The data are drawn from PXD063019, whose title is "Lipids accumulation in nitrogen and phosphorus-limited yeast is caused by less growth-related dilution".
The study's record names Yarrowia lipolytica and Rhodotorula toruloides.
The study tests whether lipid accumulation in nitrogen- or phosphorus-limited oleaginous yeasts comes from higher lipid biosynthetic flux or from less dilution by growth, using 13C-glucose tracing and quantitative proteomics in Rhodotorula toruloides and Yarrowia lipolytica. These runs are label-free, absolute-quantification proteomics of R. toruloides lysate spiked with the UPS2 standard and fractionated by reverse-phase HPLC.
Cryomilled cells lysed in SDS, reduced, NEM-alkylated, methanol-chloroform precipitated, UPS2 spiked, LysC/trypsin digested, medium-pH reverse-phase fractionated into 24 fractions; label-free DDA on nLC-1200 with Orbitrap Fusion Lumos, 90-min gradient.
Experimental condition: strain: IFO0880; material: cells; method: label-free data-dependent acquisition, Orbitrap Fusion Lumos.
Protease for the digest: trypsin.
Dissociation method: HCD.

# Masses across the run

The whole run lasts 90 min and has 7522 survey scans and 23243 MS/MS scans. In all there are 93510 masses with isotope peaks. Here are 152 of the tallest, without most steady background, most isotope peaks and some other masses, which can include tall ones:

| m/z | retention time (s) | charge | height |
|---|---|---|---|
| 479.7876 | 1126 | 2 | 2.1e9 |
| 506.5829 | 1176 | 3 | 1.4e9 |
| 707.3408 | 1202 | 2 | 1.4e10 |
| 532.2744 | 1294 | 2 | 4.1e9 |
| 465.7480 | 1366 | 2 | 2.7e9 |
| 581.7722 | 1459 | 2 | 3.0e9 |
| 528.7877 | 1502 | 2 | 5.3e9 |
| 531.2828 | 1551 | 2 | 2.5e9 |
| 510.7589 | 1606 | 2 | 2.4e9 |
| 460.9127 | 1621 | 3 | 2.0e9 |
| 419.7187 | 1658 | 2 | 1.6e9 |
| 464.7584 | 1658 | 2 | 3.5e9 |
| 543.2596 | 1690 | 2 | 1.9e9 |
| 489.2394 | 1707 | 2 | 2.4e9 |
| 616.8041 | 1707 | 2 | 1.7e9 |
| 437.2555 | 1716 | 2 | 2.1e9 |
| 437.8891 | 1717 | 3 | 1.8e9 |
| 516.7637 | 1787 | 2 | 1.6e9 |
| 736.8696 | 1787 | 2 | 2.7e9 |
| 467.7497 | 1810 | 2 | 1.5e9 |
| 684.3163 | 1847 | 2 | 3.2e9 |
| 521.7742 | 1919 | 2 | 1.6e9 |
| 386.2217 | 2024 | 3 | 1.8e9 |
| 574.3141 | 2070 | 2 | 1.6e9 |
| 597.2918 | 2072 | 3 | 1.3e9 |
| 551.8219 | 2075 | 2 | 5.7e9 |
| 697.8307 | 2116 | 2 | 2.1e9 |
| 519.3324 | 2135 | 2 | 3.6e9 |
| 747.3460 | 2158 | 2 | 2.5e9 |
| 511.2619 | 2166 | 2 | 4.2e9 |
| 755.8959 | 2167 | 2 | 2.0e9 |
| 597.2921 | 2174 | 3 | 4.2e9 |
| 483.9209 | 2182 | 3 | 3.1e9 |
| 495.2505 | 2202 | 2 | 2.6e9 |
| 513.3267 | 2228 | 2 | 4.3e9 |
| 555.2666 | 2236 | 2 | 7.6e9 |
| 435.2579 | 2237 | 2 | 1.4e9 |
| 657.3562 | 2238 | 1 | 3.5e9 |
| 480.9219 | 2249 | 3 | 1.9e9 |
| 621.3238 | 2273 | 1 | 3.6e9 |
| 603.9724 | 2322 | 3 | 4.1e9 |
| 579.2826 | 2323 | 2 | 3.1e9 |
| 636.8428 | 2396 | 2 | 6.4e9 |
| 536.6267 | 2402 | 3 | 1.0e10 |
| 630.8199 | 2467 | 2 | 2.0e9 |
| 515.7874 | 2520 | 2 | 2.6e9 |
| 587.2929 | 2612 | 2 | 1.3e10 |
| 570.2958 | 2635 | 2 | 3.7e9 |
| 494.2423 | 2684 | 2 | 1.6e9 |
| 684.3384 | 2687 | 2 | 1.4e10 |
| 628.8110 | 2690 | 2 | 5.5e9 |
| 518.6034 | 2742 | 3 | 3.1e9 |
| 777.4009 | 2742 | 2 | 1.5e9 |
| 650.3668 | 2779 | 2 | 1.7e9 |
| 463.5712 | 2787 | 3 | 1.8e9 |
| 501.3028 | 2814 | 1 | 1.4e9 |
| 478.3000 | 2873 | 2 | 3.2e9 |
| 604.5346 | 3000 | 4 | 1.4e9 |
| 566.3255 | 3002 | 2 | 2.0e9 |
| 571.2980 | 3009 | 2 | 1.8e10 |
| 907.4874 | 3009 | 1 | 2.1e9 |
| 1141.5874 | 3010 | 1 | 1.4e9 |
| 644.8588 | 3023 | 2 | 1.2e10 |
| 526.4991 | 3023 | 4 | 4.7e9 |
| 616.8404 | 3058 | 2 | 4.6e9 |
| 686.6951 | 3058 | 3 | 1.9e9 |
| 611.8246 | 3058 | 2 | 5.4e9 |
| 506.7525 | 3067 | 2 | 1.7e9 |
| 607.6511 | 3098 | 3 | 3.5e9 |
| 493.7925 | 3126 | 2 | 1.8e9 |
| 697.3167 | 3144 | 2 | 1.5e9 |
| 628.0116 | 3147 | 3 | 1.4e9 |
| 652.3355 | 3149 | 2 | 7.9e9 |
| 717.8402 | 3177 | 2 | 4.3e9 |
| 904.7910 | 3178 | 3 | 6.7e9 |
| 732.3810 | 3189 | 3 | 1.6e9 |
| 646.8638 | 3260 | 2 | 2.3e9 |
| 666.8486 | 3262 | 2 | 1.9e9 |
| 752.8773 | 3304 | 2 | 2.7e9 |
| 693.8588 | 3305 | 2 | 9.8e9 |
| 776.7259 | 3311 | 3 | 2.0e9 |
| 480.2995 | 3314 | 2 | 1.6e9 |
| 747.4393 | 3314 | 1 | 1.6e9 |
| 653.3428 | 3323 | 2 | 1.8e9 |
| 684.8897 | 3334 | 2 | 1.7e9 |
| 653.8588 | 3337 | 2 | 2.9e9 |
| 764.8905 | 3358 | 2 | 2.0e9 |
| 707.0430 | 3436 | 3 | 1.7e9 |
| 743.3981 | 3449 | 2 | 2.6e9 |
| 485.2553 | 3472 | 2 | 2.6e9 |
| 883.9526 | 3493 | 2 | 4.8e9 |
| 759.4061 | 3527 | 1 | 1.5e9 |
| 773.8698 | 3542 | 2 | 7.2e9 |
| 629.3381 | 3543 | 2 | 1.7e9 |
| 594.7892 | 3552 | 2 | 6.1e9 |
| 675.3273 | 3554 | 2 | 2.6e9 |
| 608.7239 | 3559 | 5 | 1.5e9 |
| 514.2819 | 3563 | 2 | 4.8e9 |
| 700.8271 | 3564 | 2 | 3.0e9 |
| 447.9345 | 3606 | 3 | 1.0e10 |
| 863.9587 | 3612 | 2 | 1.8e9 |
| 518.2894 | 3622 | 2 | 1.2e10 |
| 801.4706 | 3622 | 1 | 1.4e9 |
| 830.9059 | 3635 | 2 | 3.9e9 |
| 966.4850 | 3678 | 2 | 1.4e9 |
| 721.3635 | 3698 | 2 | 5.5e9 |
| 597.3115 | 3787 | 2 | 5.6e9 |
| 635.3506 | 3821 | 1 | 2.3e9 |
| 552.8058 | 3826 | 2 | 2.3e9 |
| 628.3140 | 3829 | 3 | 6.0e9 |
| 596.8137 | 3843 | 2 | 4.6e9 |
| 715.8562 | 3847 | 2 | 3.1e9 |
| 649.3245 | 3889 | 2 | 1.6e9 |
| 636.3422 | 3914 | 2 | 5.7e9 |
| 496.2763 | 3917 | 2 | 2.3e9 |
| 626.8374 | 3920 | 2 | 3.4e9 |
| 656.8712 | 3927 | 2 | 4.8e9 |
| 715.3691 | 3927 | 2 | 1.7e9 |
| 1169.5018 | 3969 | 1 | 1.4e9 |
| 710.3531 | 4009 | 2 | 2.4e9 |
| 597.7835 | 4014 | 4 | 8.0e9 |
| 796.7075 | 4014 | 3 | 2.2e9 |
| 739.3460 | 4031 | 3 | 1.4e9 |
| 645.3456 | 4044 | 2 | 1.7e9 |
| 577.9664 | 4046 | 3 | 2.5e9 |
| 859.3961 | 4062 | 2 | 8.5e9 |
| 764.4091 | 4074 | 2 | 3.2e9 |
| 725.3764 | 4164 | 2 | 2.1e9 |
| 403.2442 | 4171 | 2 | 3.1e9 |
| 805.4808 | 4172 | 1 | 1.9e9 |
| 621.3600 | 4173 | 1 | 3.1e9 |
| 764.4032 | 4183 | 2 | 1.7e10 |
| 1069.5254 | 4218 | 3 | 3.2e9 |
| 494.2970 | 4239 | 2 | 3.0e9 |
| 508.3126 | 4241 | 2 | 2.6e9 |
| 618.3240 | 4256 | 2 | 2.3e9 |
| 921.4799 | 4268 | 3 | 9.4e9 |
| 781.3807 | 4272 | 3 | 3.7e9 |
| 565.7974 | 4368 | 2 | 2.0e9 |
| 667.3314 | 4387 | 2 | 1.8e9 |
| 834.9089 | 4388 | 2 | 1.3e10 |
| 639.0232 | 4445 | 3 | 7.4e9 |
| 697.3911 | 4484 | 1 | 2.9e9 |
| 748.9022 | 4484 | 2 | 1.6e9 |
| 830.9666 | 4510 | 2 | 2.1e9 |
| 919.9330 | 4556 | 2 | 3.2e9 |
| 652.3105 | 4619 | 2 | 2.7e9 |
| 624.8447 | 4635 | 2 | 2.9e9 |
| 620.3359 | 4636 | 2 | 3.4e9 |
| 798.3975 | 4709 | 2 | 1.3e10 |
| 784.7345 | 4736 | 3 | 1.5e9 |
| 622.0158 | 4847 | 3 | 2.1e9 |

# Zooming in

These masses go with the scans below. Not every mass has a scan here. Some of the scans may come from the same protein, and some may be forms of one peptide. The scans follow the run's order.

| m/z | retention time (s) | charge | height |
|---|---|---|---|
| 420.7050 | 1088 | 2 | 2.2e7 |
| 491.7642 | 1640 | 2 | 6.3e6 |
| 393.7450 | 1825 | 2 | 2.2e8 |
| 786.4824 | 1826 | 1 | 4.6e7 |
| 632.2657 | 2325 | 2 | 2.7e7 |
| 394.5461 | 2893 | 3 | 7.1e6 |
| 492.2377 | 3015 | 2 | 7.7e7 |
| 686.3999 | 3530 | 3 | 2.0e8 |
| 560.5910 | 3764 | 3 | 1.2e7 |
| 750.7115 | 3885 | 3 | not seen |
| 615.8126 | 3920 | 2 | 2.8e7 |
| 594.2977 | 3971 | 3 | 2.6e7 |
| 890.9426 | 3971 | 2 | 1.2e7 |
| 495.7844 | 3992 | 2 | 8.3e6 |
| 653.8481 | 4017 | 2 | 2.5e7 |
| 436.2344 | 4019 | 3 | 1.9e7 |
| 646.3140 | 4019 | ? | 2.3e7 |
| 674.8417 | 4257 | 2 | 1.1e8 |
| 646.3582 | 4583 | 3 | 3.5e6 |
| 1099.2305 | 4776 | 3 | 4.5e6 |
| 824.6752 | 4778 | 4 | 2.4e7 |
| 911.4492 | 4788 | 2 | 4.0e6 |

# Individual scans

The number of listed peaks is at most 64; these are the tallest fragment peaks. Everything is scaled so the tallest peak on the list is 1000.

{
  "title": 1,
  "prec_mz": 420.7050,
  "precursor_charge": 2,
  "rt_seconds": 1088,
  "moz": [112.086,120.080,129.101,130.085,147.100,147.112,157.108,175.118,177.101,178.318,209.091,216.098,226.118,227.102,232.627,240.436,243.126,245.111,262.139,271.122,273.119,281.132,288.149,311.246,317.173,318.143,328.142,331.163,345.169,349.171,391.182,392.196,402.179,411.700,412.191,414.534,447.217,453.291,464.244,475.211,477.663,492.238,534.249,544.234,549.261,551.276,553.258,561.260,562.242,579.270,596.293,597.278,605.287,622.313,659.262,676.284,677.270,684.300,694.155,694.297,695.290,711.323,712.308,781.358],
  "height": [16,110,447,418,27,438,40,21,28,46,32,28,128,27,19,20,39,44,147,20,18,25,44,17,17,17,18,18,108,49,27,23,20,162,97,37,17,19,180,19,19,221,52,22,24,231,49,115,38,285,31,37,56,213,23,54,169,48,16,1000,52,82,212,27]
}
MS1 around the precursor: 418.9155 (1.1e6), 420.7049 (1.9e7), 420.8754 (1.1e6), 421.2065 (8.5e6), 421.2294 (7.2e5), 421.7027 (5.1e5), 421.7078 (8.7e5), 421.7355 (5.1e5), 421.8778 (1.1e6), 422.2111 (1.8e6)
Match: RMGFSDK
Estimated probability: 0.99
Peak identities: 694.30 [b6], 129.10 [y1-H2O], 147.11 [y1], 130.09 [y1-NH3], 579.27 [b5], 551.28 [a5], 492.24 [b4], 464.24 [a4], 677.27 [b6-NH3], 411.70 [prec-H2O++], 262.14 [y2], 561.26 [b5-H2O], 120.08 [imm. F], 345.17 [b3], 412.19 [prec-NH3++], 676.28 [b6-H2O], 349.17 [y3], 553.26 [y5], 684.30 [y6], 245.11 [y2-NH3], 288.15 [b2], 562.24 [b5-NH3], 281.13 [b5-H2O++], 271.12 [b2-NH3], 475.21 [b4-NH3], 331.16 [y3-H2O], 328.14 [b3-NH3], 317.17 [a3], 112.09 [imm. R-NH3]

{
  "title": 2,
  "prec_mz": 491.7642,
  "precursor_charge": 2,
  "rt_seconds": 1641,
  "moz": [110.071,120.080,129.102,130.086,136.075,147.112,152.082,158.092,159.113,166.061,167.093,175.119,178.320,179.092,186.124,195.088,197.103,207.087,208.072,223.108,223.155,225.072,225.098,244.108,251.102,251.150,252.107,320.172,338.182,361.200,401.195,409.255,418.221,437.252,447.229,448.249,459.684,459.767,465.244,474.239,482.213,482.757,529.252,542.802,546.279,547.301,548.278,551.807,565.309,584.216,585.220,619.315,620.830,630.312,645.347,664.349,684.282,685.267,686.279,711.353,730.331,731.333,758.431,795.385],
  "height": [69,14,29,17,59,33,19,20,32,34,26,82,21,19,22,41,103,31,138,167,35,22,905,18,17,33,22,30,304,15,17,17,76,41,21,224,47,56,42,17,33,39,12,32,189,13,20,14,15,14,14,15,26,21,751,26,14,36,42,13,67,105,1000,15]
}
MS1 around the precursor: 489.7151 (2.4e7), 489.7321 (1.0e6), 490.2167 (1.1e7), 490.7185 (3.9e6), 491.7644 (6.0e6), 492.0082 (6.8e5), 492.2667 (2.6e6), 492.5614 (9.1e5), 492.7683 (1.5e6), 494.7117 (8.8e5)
Match: SHIVQGWR
Estimated probability: 0.99
Peak identities: 758.43 [y6], 225.10 [b2], 645.35 [y5], 338.18 [b3], 448.25 [y7++], 546.28 [y4], 197.10 [a2], 175.12 [y1], 418.22 [y3], 110.07 [imm. H], 437.25 [b4], 482.76 [prec-H2O++], 223.16 [internal HI-CO], 251.15 [internal HI], 207.09 [b2-H2O], 320.17 [b3-H2O], 158.09 [y1-NH3], 548.28 [b5-NH3], 244.11 [internal GW], 401.20 [y3-NH3], 409.26 [a4], 565.31 [b5], 361.20 [y2], 547.30 [b5-H2O], 529.25 [y4-NH3]

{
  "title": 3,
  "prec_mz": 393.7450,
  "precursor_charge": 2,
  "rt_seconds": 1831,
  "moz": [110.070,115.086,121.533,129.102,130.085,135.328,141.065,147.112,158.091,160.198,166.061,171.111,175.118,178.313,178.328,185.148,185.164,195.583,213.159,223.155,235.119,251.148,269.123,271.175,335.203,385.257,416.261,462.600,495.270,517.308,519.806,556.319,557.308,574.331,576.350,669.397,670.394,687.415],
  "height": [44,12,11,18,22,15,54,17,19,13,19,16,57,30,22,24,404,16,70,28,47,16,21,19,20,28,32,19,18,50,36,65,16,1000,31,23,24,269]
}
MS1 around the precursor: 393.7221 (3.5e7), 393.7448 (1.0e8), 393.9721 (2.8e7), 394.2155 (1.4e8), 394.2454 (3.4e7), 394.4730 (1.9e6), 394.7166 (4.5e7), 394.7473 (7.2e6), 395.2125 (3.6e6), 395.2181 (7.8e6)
Match: VLGTQIR
Estimated probability: 0.85
Peak identities: 574.33 [y5], 185.16 [a2], 687.42 [y6], 213.16 [b2], 556.32 [y5-H2O], 175.12 [y1], 517.31 [y4], 416.26 [y3], 670.39 [y6-NH3], 669.40 [y6-H2O], 335.20 [y6-H2O++], 158.09 [y1-NH3], 271.18 [y2-NH3], 171.11 [internal LG], 557.31 [y5-NH3]

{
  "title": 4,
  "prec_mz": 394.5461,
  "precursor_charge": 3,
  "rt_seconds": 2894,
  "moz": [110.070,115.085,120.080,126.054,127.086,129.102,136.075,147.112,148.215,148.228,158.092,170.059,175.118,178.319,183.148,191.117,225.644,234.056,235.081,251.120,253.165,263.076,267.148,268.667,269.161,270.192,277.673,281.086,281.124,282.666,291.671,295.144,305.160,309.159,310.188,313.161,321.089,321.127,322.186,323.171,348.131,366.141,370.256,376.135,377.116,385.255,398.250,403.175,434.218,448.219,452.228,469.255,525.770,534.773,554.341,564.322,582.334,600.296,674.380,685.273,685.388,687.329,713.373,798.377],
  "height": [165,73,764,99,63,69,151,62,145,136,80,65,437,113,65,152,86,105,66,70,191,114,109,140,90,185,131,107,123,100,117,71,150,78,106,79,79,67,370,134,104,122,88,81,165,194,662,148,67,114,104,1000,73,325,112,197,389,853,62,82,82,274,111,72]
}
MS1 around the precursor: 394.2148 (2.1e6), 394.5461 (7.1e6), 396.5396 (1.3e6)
Match: IRQPSMFFR
Estimated probability: 0.99
Peak identities: 469.26 [y3], 600.30 [y4], 120.08 [imm. F], 398.25 [b3], 175.12 [y1], 582.33 [b5], 322.19 [y2], 534.77 [y8++], 687.33 [y5], 564.32 [b5-H2O], 253.17 [b2-NH3], 270.19 [b2], 191.12 [b3-NH3++], 305.16 [y2-NH3], 291.67 [b5++], 554.34 [a5], 713.37 [b6], 267.15 [internal FF-CO], 452.23 [y3-NH3], 282.67 [b5-H2O++], 370.26 [a3], 158.09 [y1-NH3], 525.77 [y8-H2O++], 295.14 [internal FF], 127.09 [b2-NH3++]

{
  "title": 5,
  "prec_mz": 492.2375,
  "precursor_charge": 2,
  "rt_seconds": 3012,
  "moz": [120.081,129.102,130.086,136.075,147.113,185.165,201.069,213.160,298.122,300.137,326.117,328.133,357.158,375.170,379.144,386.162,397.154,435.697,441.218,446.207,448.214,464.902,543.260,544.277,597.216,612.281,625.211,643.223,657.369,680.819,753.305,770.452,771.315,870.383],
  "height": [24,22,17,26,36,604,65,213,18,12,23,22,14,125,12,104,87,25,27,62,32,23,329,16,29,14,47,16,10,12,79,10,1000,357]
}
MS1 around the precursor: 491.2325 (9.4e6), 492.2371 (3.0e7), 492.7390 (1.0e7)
Match: IVC[Nethylmaleimide]PAC[Nethylmaleimide]K
Estimated probability: 0.95
Peak identities: 771.32 [y5], 185.17 [a2], 870.38 [y6], 543.26 [y4], 213.16 [b2], 375.17 [y2], 386.16 [y5++], 397.15 [internal C[Nethylmaleimide]PA], 446.21 [y3], 625.21 [internal C[Nethylmaleimide]PAC[Nethylmaleimide]], 147.11 [y1], 441.22 [b3], 435.70 [y6++], 326.12 [internal C[Nethylmaleimide]P], 328.13 [internal VC[Nethylmaleimide]], 129.10 [y1-H2O], 298.12 [internal C[Nethylmaleimide]P-CO], 130.09 [y1-NH3], 357.16 [y2-H2O], 300.14 [internal VC[Nethylmaleimide]-CO]

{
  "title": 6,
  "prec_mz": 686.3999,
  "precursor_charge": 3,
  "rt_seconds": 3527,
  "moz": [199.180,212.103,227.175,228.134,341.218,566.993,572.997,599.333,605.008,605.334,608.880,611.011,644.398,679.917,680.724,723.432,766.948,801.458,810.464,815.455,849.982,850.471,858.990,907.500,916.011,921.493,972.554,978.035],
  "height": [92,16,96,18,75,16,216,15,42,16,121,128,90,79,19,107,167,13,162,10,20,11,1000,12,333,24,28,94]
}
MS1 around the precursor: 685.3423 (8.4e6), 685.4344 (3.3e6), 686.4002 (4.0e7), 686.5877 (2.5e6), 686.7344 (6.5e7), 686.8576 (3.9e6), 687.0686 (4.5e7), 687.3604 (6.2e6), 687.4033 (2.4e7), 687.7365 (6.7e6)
Match: ILNPSSSAAPITRPLPVPAR
Estimated probability: 0.90
Peak identities: 858.99 [y17++], 916.01 [y18++], 573.00 [y17+++], 766.95 [y15++], 810.46 [y16++], 611.01 [y18+++], 608.88 [y11++], 723.43 [y14++], 227.18 [b2], 199.18 [a2], 644.40 [y12++], 679.92 [y13++], 341.22 [b3], 972.55 [y19++], 849.98 [y17-H2O++], 680.72 [prec-NH3+++], 228.13 [internal LN], 212.10 [internal NP], 801.46 [y16-H2O++], 907.50 [y18-NH3++], 850.47 [y17-NH3++]

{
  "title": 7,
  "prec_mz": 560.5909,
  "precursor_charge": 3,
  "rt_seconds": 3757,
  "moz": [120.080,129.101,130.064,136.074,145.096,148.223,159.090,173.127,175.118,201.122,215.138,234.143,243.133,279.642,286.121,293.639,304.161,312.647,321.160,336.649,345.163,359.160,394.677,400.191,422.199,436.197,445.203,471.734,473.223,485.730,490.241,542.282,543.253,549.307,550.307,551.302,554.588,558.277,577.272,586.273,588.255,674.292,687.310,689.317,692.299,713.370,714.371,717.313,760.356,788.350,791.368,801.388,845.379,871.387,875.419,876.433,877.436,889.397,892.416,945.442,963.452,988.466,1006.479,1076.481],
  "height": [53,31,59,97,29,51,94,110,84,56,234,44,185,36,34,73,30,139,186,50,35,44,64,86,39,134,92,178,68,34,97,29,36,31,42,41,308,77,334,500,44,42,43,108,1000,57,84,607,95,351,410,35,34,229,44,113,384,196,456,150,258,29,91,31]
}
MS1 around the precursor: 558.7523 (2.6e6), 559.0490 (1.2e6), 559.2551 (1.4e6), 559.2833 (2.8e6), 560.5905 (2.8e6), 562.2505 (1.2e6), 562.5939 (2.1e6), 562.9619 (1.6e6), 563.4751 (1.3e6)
Match: RGEGWMATVDSWER
Estimated probability: 0.99
Peak identities: 692.30 [y5], 717.31 [b6], 586.27 [b5], 892.42 [y7], 791.37 [y6], 788.35 [b7], 577.27 [y4], 554.59 [prec-H2O+++], 963.45 [y8], 871.39 [b8-H2O], 889.40 [b8], 945.44 [y8-H2O], 436.20 [b8-H2O++], 173.13 [internal TV-CO], 689.32 [a6], 490.24 [y3], 760.36 [a7], 159.09 [imm. W], 445.20 [b8++], 400.19 [b4], 175.12 [y1], 558.28 [a5], 293.64 [b5++], 394.68 [b7++], 201.12 [internal TV], 359.16 [b6++], 674.29 [y5-H2O], 485.73 [b9-H2O++], 1076.48 [y9-H2O], 304.16 [y2], 988.47 [b9]

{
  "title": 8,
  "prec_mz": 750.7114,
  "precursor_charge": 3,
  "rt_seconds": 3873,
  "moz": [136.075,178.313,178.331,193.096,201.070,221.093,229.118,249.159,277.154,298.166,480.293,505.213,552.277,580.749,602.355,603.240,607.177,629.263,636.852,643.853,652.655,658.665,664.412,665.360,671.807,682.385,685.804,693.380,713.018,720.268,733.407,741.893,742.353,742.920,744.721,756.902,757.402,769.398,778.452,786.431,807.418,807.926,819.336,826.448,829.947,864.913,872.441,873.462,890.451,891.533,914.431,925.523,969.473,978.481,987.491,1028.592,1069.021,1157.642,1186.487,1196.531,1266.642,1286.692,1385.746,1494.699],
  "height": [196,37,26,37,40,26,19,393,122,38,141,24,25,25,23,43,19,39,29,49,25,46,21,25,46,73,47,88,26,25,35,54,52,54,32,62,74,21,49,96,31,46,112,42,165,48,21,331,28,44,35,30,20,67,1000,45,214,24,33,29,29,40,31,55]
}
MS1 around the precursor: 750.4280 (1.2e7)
Match: LYC[Nethylmaleimide]SSSVVEEHLNALPHVK
Estimated probability: 0.99
Peak identities: 987.49 [y17++], 249.16 [a2], 873.46 [y16++], 1069.02 [y18++], 136.08 [imm. Y], 829.95 [y15++], 480.29 [y4], 277.15 [b2], 786.43 [y14++], 693.38 [y12++], 978.48 [y17-H2O++], 742.92 [y13++], 643.85 [y11++], 778.45 [y7], 658.67 [y17+++], 1028.59 [y9], 891.53 [y8], 1286.69 [y11], 744.72 [prec-H2O+++], 1385.75 [y12], 713.02 [y18+++], 1157.64 [y10], 505.21 [b3], 664.41 [y6], 229.12 [internal VE]

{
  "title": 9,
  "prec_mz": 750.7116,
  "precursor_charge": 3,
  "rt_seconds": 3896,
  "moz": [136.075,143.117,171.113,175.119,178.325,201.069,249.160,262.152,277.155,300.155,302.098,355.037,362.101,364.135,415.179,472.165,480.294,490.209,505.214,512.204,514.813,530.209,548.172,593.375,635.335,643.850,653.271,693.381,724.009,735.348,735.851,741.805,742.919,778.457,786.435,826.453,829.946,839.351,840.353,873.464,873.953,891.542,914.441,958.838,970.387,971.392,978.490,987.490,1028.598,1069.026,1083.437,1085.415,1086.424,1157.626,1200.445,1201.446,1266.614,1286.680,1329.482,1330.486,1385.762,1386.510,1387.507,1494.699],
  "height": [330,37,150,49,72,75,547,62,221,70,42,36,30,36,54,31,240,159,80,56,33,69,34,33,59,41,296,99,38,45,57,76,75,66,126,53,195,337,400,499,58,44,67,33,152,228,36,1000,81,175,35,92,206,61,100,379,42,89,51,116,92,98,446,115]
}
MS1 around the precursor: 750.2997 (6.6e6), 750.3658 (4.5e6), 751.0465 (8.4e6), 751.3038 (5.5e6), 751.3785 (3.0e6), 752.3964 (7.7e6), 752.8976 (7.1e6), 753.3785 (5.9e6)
The same precursor as scan 8 and at about the same time. The peaks in common include scan 8's y12, y12++, y13++, y14++, y15++, y16++, y17++ and y18++.
Match: LYC[Nethylmaleimide]SSSVVEEHLNALPHVK
Estimated probability: 0.99
Peak identities: 987.49 [y17++], 249.16 [a2], 873.46 [y16++], 136.08 [imm. Y], 480.29 [y4], 277.16 [b2], 829.95 [y15++], 1069.03 [y18++], 786.44 [y14++], 693.38 [y12++], 1385.76 [y12], 1286.68 [y11], 1028.60 [y9], 505.21 [b3], 742.92 [y13++], 778.46 [y7], 1157.63 [y10], 635.34 [y11-NH3++], 891.54 [y8], 643.85 [y11++], 978.49 [y17-H2O++], 593.38 [y5], 514.81 [y9++]
Apparently also in the isolation window: LGEDDMWYC[Nethylmaleimide]SR (2+), giving 171.11 [b2], 175.12 [y1], 262.15 [y2], 300.16 [b3], 490.21 [y3], 530.21 [b5], 653.27 [y4], 839.35 [y5], 970.39 [y6], 1085.42 [y7], 1200.45 [y8], 1329.48 [y9], 1386.51 [y10]

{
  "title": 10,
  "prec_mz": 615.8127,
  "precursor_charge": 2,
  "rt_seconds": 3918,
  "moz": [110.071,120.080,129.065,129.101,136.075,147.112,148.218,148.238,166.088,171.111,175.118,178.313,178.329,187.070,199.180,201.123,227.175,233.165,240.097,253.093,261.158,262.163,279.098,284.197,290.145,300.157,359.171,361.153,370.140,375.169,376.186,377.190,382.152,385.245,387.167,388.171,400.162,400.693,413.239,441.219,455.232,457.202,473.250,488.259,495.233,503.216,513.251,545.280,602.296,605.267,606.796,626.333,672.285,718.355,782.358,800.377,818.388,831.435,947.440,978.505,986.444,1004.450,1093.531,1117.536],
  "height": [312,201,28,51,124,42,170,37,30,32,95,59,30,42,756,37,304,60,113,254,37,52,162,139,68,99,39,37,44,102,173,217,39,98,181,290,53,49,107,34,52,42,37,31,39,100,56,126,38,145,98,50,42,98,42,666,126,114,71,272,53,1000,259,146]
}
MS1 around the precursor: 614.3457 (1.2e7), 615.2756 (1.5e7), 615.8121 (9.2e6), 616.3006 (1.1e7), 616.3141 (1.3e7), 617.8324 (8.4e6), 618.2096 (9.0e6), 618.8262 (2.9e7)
Match: LLGEW[Oxidation]AGLC[Nethylmaleimide]K
Estimated probability: 0.75
Peak identities: 1004.45 [y8], 199.18 [a2], 227.18 [b2], 1117.54 [y9], 284.20 [b3], 545.28 [y4], 818.39 [y6], 413.24 [b4], 375.17 [y2], 300.16 [internal LGE], 385.25 [a4], 947.44 [y7], 986.44 [y8-H2O], 129.10 [y1-H2O], 147.11 [y1], 488.26 [y3]

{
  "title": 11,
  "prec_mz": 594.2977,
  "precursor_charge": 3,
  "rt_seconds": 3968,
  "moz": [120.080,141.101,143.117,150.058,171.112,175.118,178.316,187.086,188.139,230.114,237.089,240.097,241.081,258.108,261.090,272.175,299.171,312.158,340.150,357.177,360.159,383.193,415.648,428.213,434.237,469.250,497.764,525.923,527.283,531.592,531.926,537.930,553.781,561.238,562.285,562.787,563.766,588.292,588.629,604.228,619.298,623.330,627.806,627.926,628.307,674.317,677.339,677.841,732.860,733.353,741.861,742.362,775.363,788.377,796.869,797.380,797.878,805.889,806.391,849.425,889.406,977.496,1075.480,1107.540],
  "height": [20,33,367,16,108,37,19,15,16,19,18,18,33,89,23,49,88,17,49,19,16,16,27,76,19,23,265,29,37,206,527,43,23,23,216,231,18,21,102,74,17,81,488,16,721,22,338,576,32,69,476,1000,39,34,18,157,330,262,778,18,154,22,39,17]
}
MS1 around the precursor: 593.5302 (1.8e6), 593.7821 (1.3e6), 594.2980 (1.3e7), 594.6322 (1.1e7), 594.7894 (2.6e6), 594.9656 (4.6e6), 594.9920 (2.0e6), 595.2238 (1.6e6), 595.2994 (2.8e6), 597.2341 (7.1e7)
Match: GLQEVMEGASRPGFFR
Estimated probability: 0.99
Peak identities: 628.31 [b12++], 627.81 [y11++], 741.86 [y13++], 143.12 [a2], 677.34 [y12++], 497.76 [y9++], 805.89 [y14++], 562.79 [y10++ isotope], 562.29 [y10++], 797.38 [y14-NH3++], 171.11 [b2], 258.11 [internal QE], 299.17 [b3], 623.33 [y5], 428.21 [b4], 733.35 [y13-NH3++], 527.28 [b5], 175.12 [y1], 732.86 [y13-H2O++], 261.09 [internal ME], 469.25 [y3], 977.50 [y9-NH3], 588.29 [prec-H2O+++], 120.08 [imm. F], 357.18 [internal QEV], 230.11 [internal QE-CO], 240.10 [internal QE-H2O], 619.30 [b12-H2O++], 360.16 [internal EVM]
Apparently also in the isolation window: IWNTIGEC[Nethylmaleimide]K (2+), giving 674.32 [y5], 775.36 [y6], 889.41 [y7], 1075.48 [y8]

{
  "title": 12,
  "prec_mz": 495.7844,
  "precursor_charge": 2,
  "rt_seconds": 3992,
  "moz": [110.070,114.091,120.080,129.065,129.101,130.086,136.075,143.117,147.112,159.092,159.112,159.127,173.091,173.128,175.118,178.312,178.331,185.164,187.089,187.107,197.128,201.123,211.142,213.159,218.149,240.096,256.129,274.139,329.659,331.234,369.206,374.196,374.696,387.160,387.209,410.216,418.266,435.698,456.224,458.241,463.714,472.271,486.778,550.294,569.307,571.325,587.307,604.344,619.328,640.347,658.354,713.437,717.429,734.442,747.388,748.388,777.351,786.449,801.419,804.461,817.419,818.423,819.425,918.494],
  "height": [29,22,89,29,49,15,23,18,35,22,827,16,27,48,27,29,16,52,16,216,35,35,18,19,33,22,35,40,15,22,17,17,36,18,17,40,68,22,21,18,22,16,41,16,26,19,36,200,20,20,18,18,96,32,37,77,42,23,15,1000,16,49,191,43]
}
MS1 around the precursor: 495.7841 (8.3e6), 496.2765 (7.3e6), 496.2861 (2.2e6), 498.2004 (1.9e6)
Match: SVSLWSLAK
Estimated probability: 0.99
Peak identities: 804.46 [y7], 159.11 [a2], 187.11 [b2], 604.34 [y5], 717.43 [y6], 418.27 [y4], 129.10 [y1-H2O], 486.78 [prec-H2O++], 274.14 [b3], 201.12 [y2-NH3], 147.11 [y1], 256.13 [b3-H2O], 218.15 [y2], 786.45 [y7-H2O], 331.23 [y3], 159.09 [imm. W], 458.24 [internal WSLA], 130.09 [y1-NH3]

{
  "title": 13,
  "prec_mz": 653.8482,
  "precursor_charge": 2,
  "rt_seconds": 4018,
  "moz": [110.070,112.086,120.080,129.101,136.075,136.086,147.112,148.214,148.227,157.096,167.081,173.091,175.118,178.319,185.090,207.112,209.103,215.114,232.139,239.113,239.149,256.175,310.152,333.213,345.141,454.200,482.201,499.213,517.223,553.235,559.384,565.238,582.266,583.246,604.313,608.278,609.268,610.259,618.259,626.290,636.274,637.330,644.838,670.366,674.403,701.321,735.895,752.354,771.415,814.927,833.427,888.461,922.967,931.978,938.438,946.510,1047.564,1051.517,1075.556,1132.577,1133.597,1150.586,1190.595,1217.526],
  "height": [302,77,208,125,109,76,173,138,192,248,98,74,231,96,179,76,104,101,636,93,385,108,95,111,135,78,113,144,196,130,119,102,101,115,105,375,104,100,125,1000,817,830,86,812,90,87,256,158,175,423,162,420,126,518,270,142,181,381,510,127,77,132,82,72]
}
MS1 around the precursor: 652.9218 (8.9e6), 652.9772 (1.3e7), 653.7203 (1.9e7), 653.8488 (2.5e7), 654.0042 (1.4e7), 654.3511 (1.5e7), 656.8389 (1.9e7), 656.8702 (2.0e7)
Match: VRLWDYLEGR
Estimated probability: 0.99
Peak identities: 637.33 [y5], 670.37 [b5], 232.14 [y2], 1075.56 [b8], 239.15 [b2-NH3], 1051.52 [y8], 938.44 [y7], 175.12 [y1], 1047.56 [a8], 833.43 [b6], 752.35 [y6], 946.51 [b7], 1132.58 [b9], 136.08 [imm. Y], 256.18 [b2], 604.31 [y9++], 215.11 [y2-NH3], 644.84 [prec-H2O++], 1190.60 [y9-NH3], 112.09 [imm. R-NH3]

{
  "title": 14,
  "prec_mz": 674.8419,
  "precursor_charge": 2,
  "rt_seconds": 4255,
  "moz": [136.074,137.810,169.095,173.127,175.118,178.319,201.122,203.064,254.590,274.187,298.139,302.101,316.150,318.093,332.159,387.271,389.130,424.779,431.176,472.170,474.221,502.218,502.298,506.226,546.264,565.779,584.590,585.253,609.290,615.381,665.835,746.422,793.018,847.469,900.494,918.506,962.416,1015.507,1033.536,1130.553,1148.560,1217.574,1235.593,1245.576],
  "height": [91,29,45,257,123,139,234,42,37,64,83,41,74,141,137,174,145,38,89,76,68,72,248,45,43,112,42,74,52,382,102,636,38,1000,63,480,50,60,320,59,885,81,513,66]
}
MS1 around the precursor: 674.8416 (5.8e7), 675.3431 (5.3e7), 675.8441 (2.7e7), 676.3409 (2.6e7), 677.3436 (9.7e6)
Match: LSDDATMLDLVR
Estimated probability: 0.99
Peak identities: 847.47 [y7], 1148.56 [y10], 746.42 [y6], 1235.59 [y11], 918.51 [y8], 615.38 [y5], 1033.54 [y9], 173.13 [a2], 502.30 [y4], 201.12 [b2], 387.27 [y3], 389.13 [internal SDDA], 318.09 [internal SDD], 175.12 [y1], 565.78 [y10-H2O++], 665.84 [prec-H2O++], 431.18 [b4], 298.14 [b3-H2O], 1217.57 [y11-H2O], 585.25 [b6-H2O], 316.15 [b3], 502.22 [b5], 474.22 [a5], 274.19 [y2], 900.49 [y8-H2O], 1130.55 [y10-H2O], 609.29 [y11-H2O++], 962.42 [b9], 203.06 [internal SD]

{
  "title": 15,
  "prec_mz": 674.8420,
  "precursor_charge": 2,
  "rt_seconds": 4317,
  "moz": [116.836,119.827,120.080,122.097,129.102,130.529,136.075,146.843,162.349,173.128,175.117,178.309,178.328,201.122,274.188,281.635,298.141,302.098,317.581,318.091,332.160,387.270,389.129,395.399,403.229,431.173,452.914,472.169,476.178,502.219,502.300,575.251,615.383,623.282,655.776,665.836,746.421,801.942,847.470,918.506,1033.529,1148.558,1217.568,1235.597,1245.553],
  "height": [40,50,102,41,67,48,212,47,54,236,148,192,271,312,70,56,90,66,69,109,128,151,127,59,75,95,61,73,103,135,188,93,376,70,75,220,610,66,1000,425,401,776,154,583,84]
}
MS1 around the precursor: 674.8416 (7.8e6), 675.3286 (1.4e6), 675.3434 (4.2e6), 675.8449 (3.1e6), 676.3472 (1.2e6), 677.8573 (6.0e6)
Same precursor as scan 14. The peaks in common include that scan's y4, y5, y6, y7, y8, y9, y10 and y11.
Match: LSDDATMLDLVR
Estimated probability: 0.99
Peak identities: 847.47 [y7], 1148.56 [y10], 746.42 [y6], 1235.60 [y11], 918.51 [y8], 1033.53 [y9], 615.38 [y5], 201.12 [b2], 173.13 [a2], 665.84 [prec-H2O++], 502.30 [y4], 1217.57 [y11-H2O], 387.27 [y3], 175.12 [y1], 502.22 [b5], 389.13 [internal SDDA], 318.09 [internal SDD], 431.17 [b4], 298.14 [b3-H2O], 274.19 [y2], 302.10 [internal DDA]

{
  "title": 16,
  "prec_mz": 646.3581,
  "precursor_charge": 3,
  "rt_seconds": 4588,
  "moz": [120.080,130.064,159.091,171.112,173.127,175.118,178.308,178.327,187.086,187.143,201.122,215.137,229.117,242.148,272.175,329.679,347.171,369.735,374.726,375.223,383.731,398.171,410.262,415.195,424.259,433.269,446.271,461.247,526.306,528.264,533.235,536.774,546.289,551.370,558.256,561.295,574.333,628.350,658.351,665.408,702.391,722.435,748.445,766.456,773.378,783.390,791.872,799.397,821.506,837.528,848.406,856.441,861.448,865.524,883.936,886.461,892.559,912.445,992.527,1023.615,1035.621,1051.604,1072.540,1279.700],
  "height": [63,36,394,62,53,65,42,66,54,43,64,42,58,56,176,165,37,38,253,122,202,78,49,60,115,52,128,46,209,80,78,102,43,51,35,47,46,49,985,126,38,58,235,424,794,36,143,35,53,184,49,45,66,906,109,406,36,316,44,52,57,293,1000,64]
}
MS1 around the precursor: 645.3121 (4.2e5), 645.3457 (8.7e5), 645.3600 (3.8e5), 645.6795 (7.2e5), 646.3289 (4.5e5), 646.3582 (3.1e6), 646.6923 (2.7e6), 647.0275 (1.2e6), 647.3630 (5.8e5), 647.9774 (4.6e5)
Match: IRLPANTVWIDPDALSR
Estimated probability: 0.99
Peak identities: 1072.54 [y9], 658.35 [y6], 865.52 [b8], 773.38 [y7], 766.46 [b7], 886.46 [y8], 159.09 [imm. W], 1051.60 [b9], 374.73 [b7-H2O++], 748.45 [b7-H2O], 526.31 [b9++], 383.73 [b7++], 837.53 [a8], 329.68 [y6++], 446.27 [y4], 665.41 [b6], 424.26 [b8-H2O++], 536.77 [y9++], 528.26 [y9-NH3++], 175.12 [y1], 201.12 [internal TV], 415.20 [internal WID], 229.12 [internal ID], 173.13 [internal TV-CO], 1023.62 [a9], 433.27 [b8++], 551.37 [b5], 561.30 [y5], 574.33 [b10-NH3++]

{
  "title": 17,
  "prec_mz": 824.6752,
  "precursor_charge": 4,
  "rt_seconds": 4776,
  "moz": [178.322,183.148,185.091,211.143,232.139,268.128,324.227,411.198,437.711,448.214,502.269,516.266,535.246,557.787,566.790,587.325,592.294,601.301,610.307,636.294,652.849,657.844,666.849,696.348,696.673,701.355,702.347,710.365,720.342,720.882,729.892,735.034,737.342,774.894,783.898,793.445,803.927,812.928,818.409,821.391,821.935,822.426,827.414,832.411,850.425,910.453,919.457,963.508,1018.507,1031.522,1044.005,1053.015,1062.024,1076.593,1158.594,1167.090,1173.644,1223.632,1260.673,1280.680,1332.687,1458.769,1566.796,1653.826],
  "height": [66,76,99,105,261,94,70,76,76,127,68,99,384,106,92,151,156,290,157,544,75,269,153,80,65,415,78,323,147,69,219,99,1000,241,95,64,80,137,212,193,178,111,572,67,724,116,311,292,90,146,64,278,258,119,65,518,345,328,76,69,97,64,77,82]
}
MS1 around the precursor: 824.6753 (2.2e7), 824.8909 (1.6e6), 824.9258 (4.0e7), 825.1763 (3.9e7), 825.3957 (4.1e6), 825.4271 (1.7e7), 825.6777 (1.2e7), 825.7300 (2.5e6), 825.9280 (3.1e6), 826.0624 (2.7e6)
Match: VDRPHDTPITSLSFSPSPTSPLLLTTSTDGR
Estimated probability: 0.99
Peak identities: 737.34 [y7], 850.43 [y8], 827.41 [b15++], 636.29 [y6], 1167.09 [b22++], 701.36 [b13-H2O++], 535.25 [y5], 1173.64 [y11], 1223.63 [b23++], 710.37 [b13++], 919.46 [b17++], 963.51 [y9], 601.30 [b11-H2O++], 1053.02 [b20-H2O++], 657.84 [b12-H2O++], 232.14 [y2], 1062.02 [b20++], 774.89 [b14-H2O++], 729.89 [y14++], 818.41 [b15-H2O++], 821.39 [b7], 821.94 [y16++], 610.31 [b11++], 666.85 [b12++], 587.33 [y11++], 720.34 [b6], 1031.52 [b9], 812.93 [y16-H2O++], 448.21 [y4], 1076.59 [y10], 910.45 [b17-H2O++], 557.79 [b10-H2O++], 211.14 [internal PI], 516.27 [b9++], 185.09 [internal SP], 1332.69 [b12], 783.90 [b14++], 268.13 [y5++], 566.79 [b10++], 1018.51 [b19++], 1653.83 [b15], 1566.80 [b14], 183.15 [internal PI-CO], 1260.67 [y12], 411.20 [b7++], 324.23 [internal PLL], 720.88 [y14-H2O++], 832.41 [y8-H2O], 1458.77 [y14]

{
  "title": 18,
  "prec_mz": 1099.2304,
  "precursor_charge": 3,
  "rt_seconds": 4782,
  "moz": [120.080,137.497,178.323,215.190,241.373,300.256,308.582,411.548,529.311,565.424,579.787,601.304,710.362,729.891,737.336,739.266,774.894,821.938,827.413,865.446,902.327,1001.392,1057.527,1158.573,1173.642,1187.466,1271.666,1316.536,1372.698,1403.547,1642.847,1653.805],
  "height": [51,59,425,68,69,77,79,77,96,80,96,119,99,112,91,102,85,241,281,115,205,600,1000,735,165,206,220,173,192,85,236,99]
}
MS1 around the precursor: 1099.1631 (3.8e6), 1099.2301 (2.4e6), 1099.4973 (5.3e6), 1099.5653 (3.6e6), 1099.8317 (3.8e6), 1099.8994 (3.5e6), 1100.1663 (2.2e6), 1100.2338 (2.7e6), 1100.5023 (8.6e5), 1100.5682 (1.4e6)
The same neutral mass as scan 17, at another charge and at about the same time. Recurring here: that scan's b13++, b15, b15++, y7, y11, y14++ and y16++.
Match: VDRPHDTPITSLSFSPSPTSPLLLTTSTDGR
Estimated probability: 0.60
Peak identities: 1158.57 [b22-NH3++], 827.41 [b15++], 821.94 [y16++], 1642.85 [y16], 1271.67 [b24-NH3++], 1372.70 [b26-NH3++], 1173.64 [y11], 601.30 [b11-H2O++], 865.45 [y17++], 729.89 [y14++], 710.36 [b13++], 1653.81 [b15], 737.34 [y7], 774.89 [b14-H2O++], 120.08 [imm. F]

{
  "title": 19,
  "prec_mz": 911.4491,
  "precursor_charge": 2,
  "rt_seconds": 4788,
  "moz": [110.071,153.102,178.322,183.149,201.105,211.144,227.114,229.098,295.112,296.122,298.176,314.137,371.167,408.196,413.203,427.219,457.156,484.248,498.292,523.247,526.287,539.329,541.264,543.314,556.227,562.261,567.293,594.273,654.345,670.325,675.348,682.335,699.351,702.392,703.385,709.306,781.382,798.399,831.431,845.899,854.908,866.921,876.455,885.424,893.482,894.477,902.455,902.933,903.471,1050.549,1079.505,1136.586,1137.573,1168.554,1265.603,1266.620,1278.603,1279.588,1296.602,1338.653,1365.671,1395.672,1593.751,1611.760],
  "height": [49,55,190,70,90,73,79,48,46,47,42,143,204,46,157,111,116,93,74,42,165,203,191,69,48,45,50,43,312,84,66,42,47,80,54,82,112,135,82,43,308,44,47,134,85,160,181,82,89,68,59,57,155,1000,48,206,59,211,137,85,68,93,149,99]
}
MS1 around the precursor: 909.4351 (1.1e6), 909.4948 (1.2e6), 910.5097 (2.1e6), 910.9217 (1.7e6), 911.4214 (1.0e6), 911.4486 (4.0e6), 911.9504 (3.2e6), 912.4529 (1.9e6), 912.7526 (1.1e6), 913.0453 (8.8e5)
Match: IPSEVQPWSQWIGSHA
Estimated probability: 0.99
Peak identities: 1168.55 [y10], 654.35 [b6], 854.91 [y15++], 1279.59 [y11-NH3], 371.17 [y4], 541.26 [internal PSEVQ], 902.46 [prec-H2O++], 526.29 [b5], 413.20 [internal PSEV], 1593.75 [y14-H2O], 314.14 [internal PSE], 1296.60 [y11], 798.40 [y7], 885.42 [y8], 427.22 [b4], 1611.76 [y14], 484.25 [y5], 1395.67 [y12], 1338.65 [b11], 670.33 [y6], 902.93 [prec-NH3++], 227.11 [y2], 498.29 [a5], 211.14 [b2], 183.15 [a2], 1278.60 [y11-H2O], 110.07 [imm. H], 296.12 [internal PSE-H2O], 866.92 [b15++], 845.90 [y15-H2O++], 298.18 [b3]

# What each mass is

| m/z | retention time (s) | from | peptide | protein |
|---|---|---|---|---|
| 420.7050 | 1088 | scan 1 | RMGFSDK | Ammonium-dependent carbamoyl phosphate synthetase (A0A061AEN9) |
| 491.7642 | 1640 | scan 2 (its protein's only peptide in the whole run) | SHIVQGWR | Autophagy-related protein (A0A0K3CK13) (rests on one peptide) |
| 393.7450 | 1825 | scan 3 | VLGTQIR | Ammonium-dependent carbamoyl phosphate synthetase (A0A061AEN9) |
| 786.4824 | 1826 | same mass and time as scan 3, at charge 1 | VLGTQIR | Ammonium-dependent carbamoyl phosphate synthetase (A0A061AEN9) |
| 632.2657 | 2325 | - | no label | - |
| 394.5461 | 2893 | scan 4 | IRQPSMFFR | Alternative oxidase (A0A061B4L4) |
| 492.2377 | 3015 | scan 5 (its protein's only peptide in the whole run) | IVC[Nethylmaleimide]PAC[Nethylmaleimide]K | Uncharacterized protein (A0A511KA76) (rests on one peptide) |
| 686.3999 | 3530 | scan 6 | ILNPSSSAAPITRPLPVPAR | WD40-repeat-containing domain protein (A0A2T0ABP8) |
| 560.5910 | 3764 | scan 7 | RGEGWMATVDSWER | WD40-repeat-containing domain protein (A0A2T0ABP8) |
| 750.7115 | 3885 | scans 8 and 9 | LYC[Nethylmaleimide]SSSVVEEHLNALPHVK | Ammonium-dependent carbamoyl phosphate synthetase (A0A061AEN9) |
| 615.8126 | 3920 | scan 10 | LLGEW[Oxidation]AGLC[Nethylmaleimide]K (uncertain) | 40S ribosomal protein S12 (A0A511KGH5), if the peptide is right |
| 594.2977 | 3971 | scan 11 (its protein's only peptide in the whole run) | GLQEVMEGASRPGFFR | Pantoate--beta-alanine ligase (A0A0K3CNT1) (rests on one peptide) |
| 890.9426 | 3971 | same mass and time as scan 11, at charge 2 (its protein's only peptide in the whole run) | GLQEVMEGASRPGFFR | Pantoate--beta-alanine ligase (A0A0K3CNT1) (rests on one peptide) |
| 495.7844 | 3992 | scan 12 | SVSLWSLAK | WD40-repeat-containing domain protein (A0A2T0ABP8) |
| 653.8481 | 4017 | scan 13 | VRLWDYLEGR | WD40-repeat-containing domain protein (A0A2T0ABP8) |
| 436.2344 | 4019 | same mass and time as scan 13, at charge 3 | VRLWDYLEGR | WD40-repeat-containing domain protein (A0A2T0ABP8) |
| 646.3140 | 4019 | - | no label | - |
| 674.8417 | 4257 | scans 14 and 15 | LSDDATMLDLVR | Alternative oxidase (A0A061B4L4) |
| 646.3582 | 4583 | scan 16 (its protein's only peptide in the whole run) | IRLPANTVWIDPDALSR | Zeta toxin domain-containing protein (A0A0K3CE01) (rests on one peptide) |
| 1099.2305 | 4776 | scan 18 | VDRPHDTPITSLSFSPSPTSPLLLTTSTDGR (uncertain) | WD40-repeat-containing domain protein (A0A2T0ABP8), if the peptide is right |
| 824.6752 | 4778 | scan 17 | VDRPHDTPITSLSFSPSPTSPLLLTTSTDGR | WD40-repeat-containing domain protein (A0A2T0ABP8) |
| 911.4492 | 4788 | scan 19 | IPSEVQPWSQWIGSHA | Ammonium-dependent carbamoyl phosphate synthetase (A0A061AEN9) |

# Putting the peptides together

- Scans 1, 3, 8, 9 and 19: 4 peptides of Ammonium-dependent carbamoyl phosphate synthetase (RHTO0S_01e12508g, A0A061AEN9). These scans cover residues 199-205, 570-576, 1058-1076 and 1165-1180 of its 1180 residues.
- Scans 4, 14 and 15: 2 peptides of Alternative oxidase (RHTO0S_09e04192g, A0A061B4L4). These scans cover residues 232-240 and 313-324 of its 396 residues.
- Scans 6, 7, 12, 13 and 17: 5 peptides of WD40-repeat-containing domain protein (AAT19DRAFT_14438, A0A2T0ABP8). These scans cover residues 153-162, 541-554, 581-611, 655-663 and 747-766 of its 949 residues. Scan 18 may belong here too.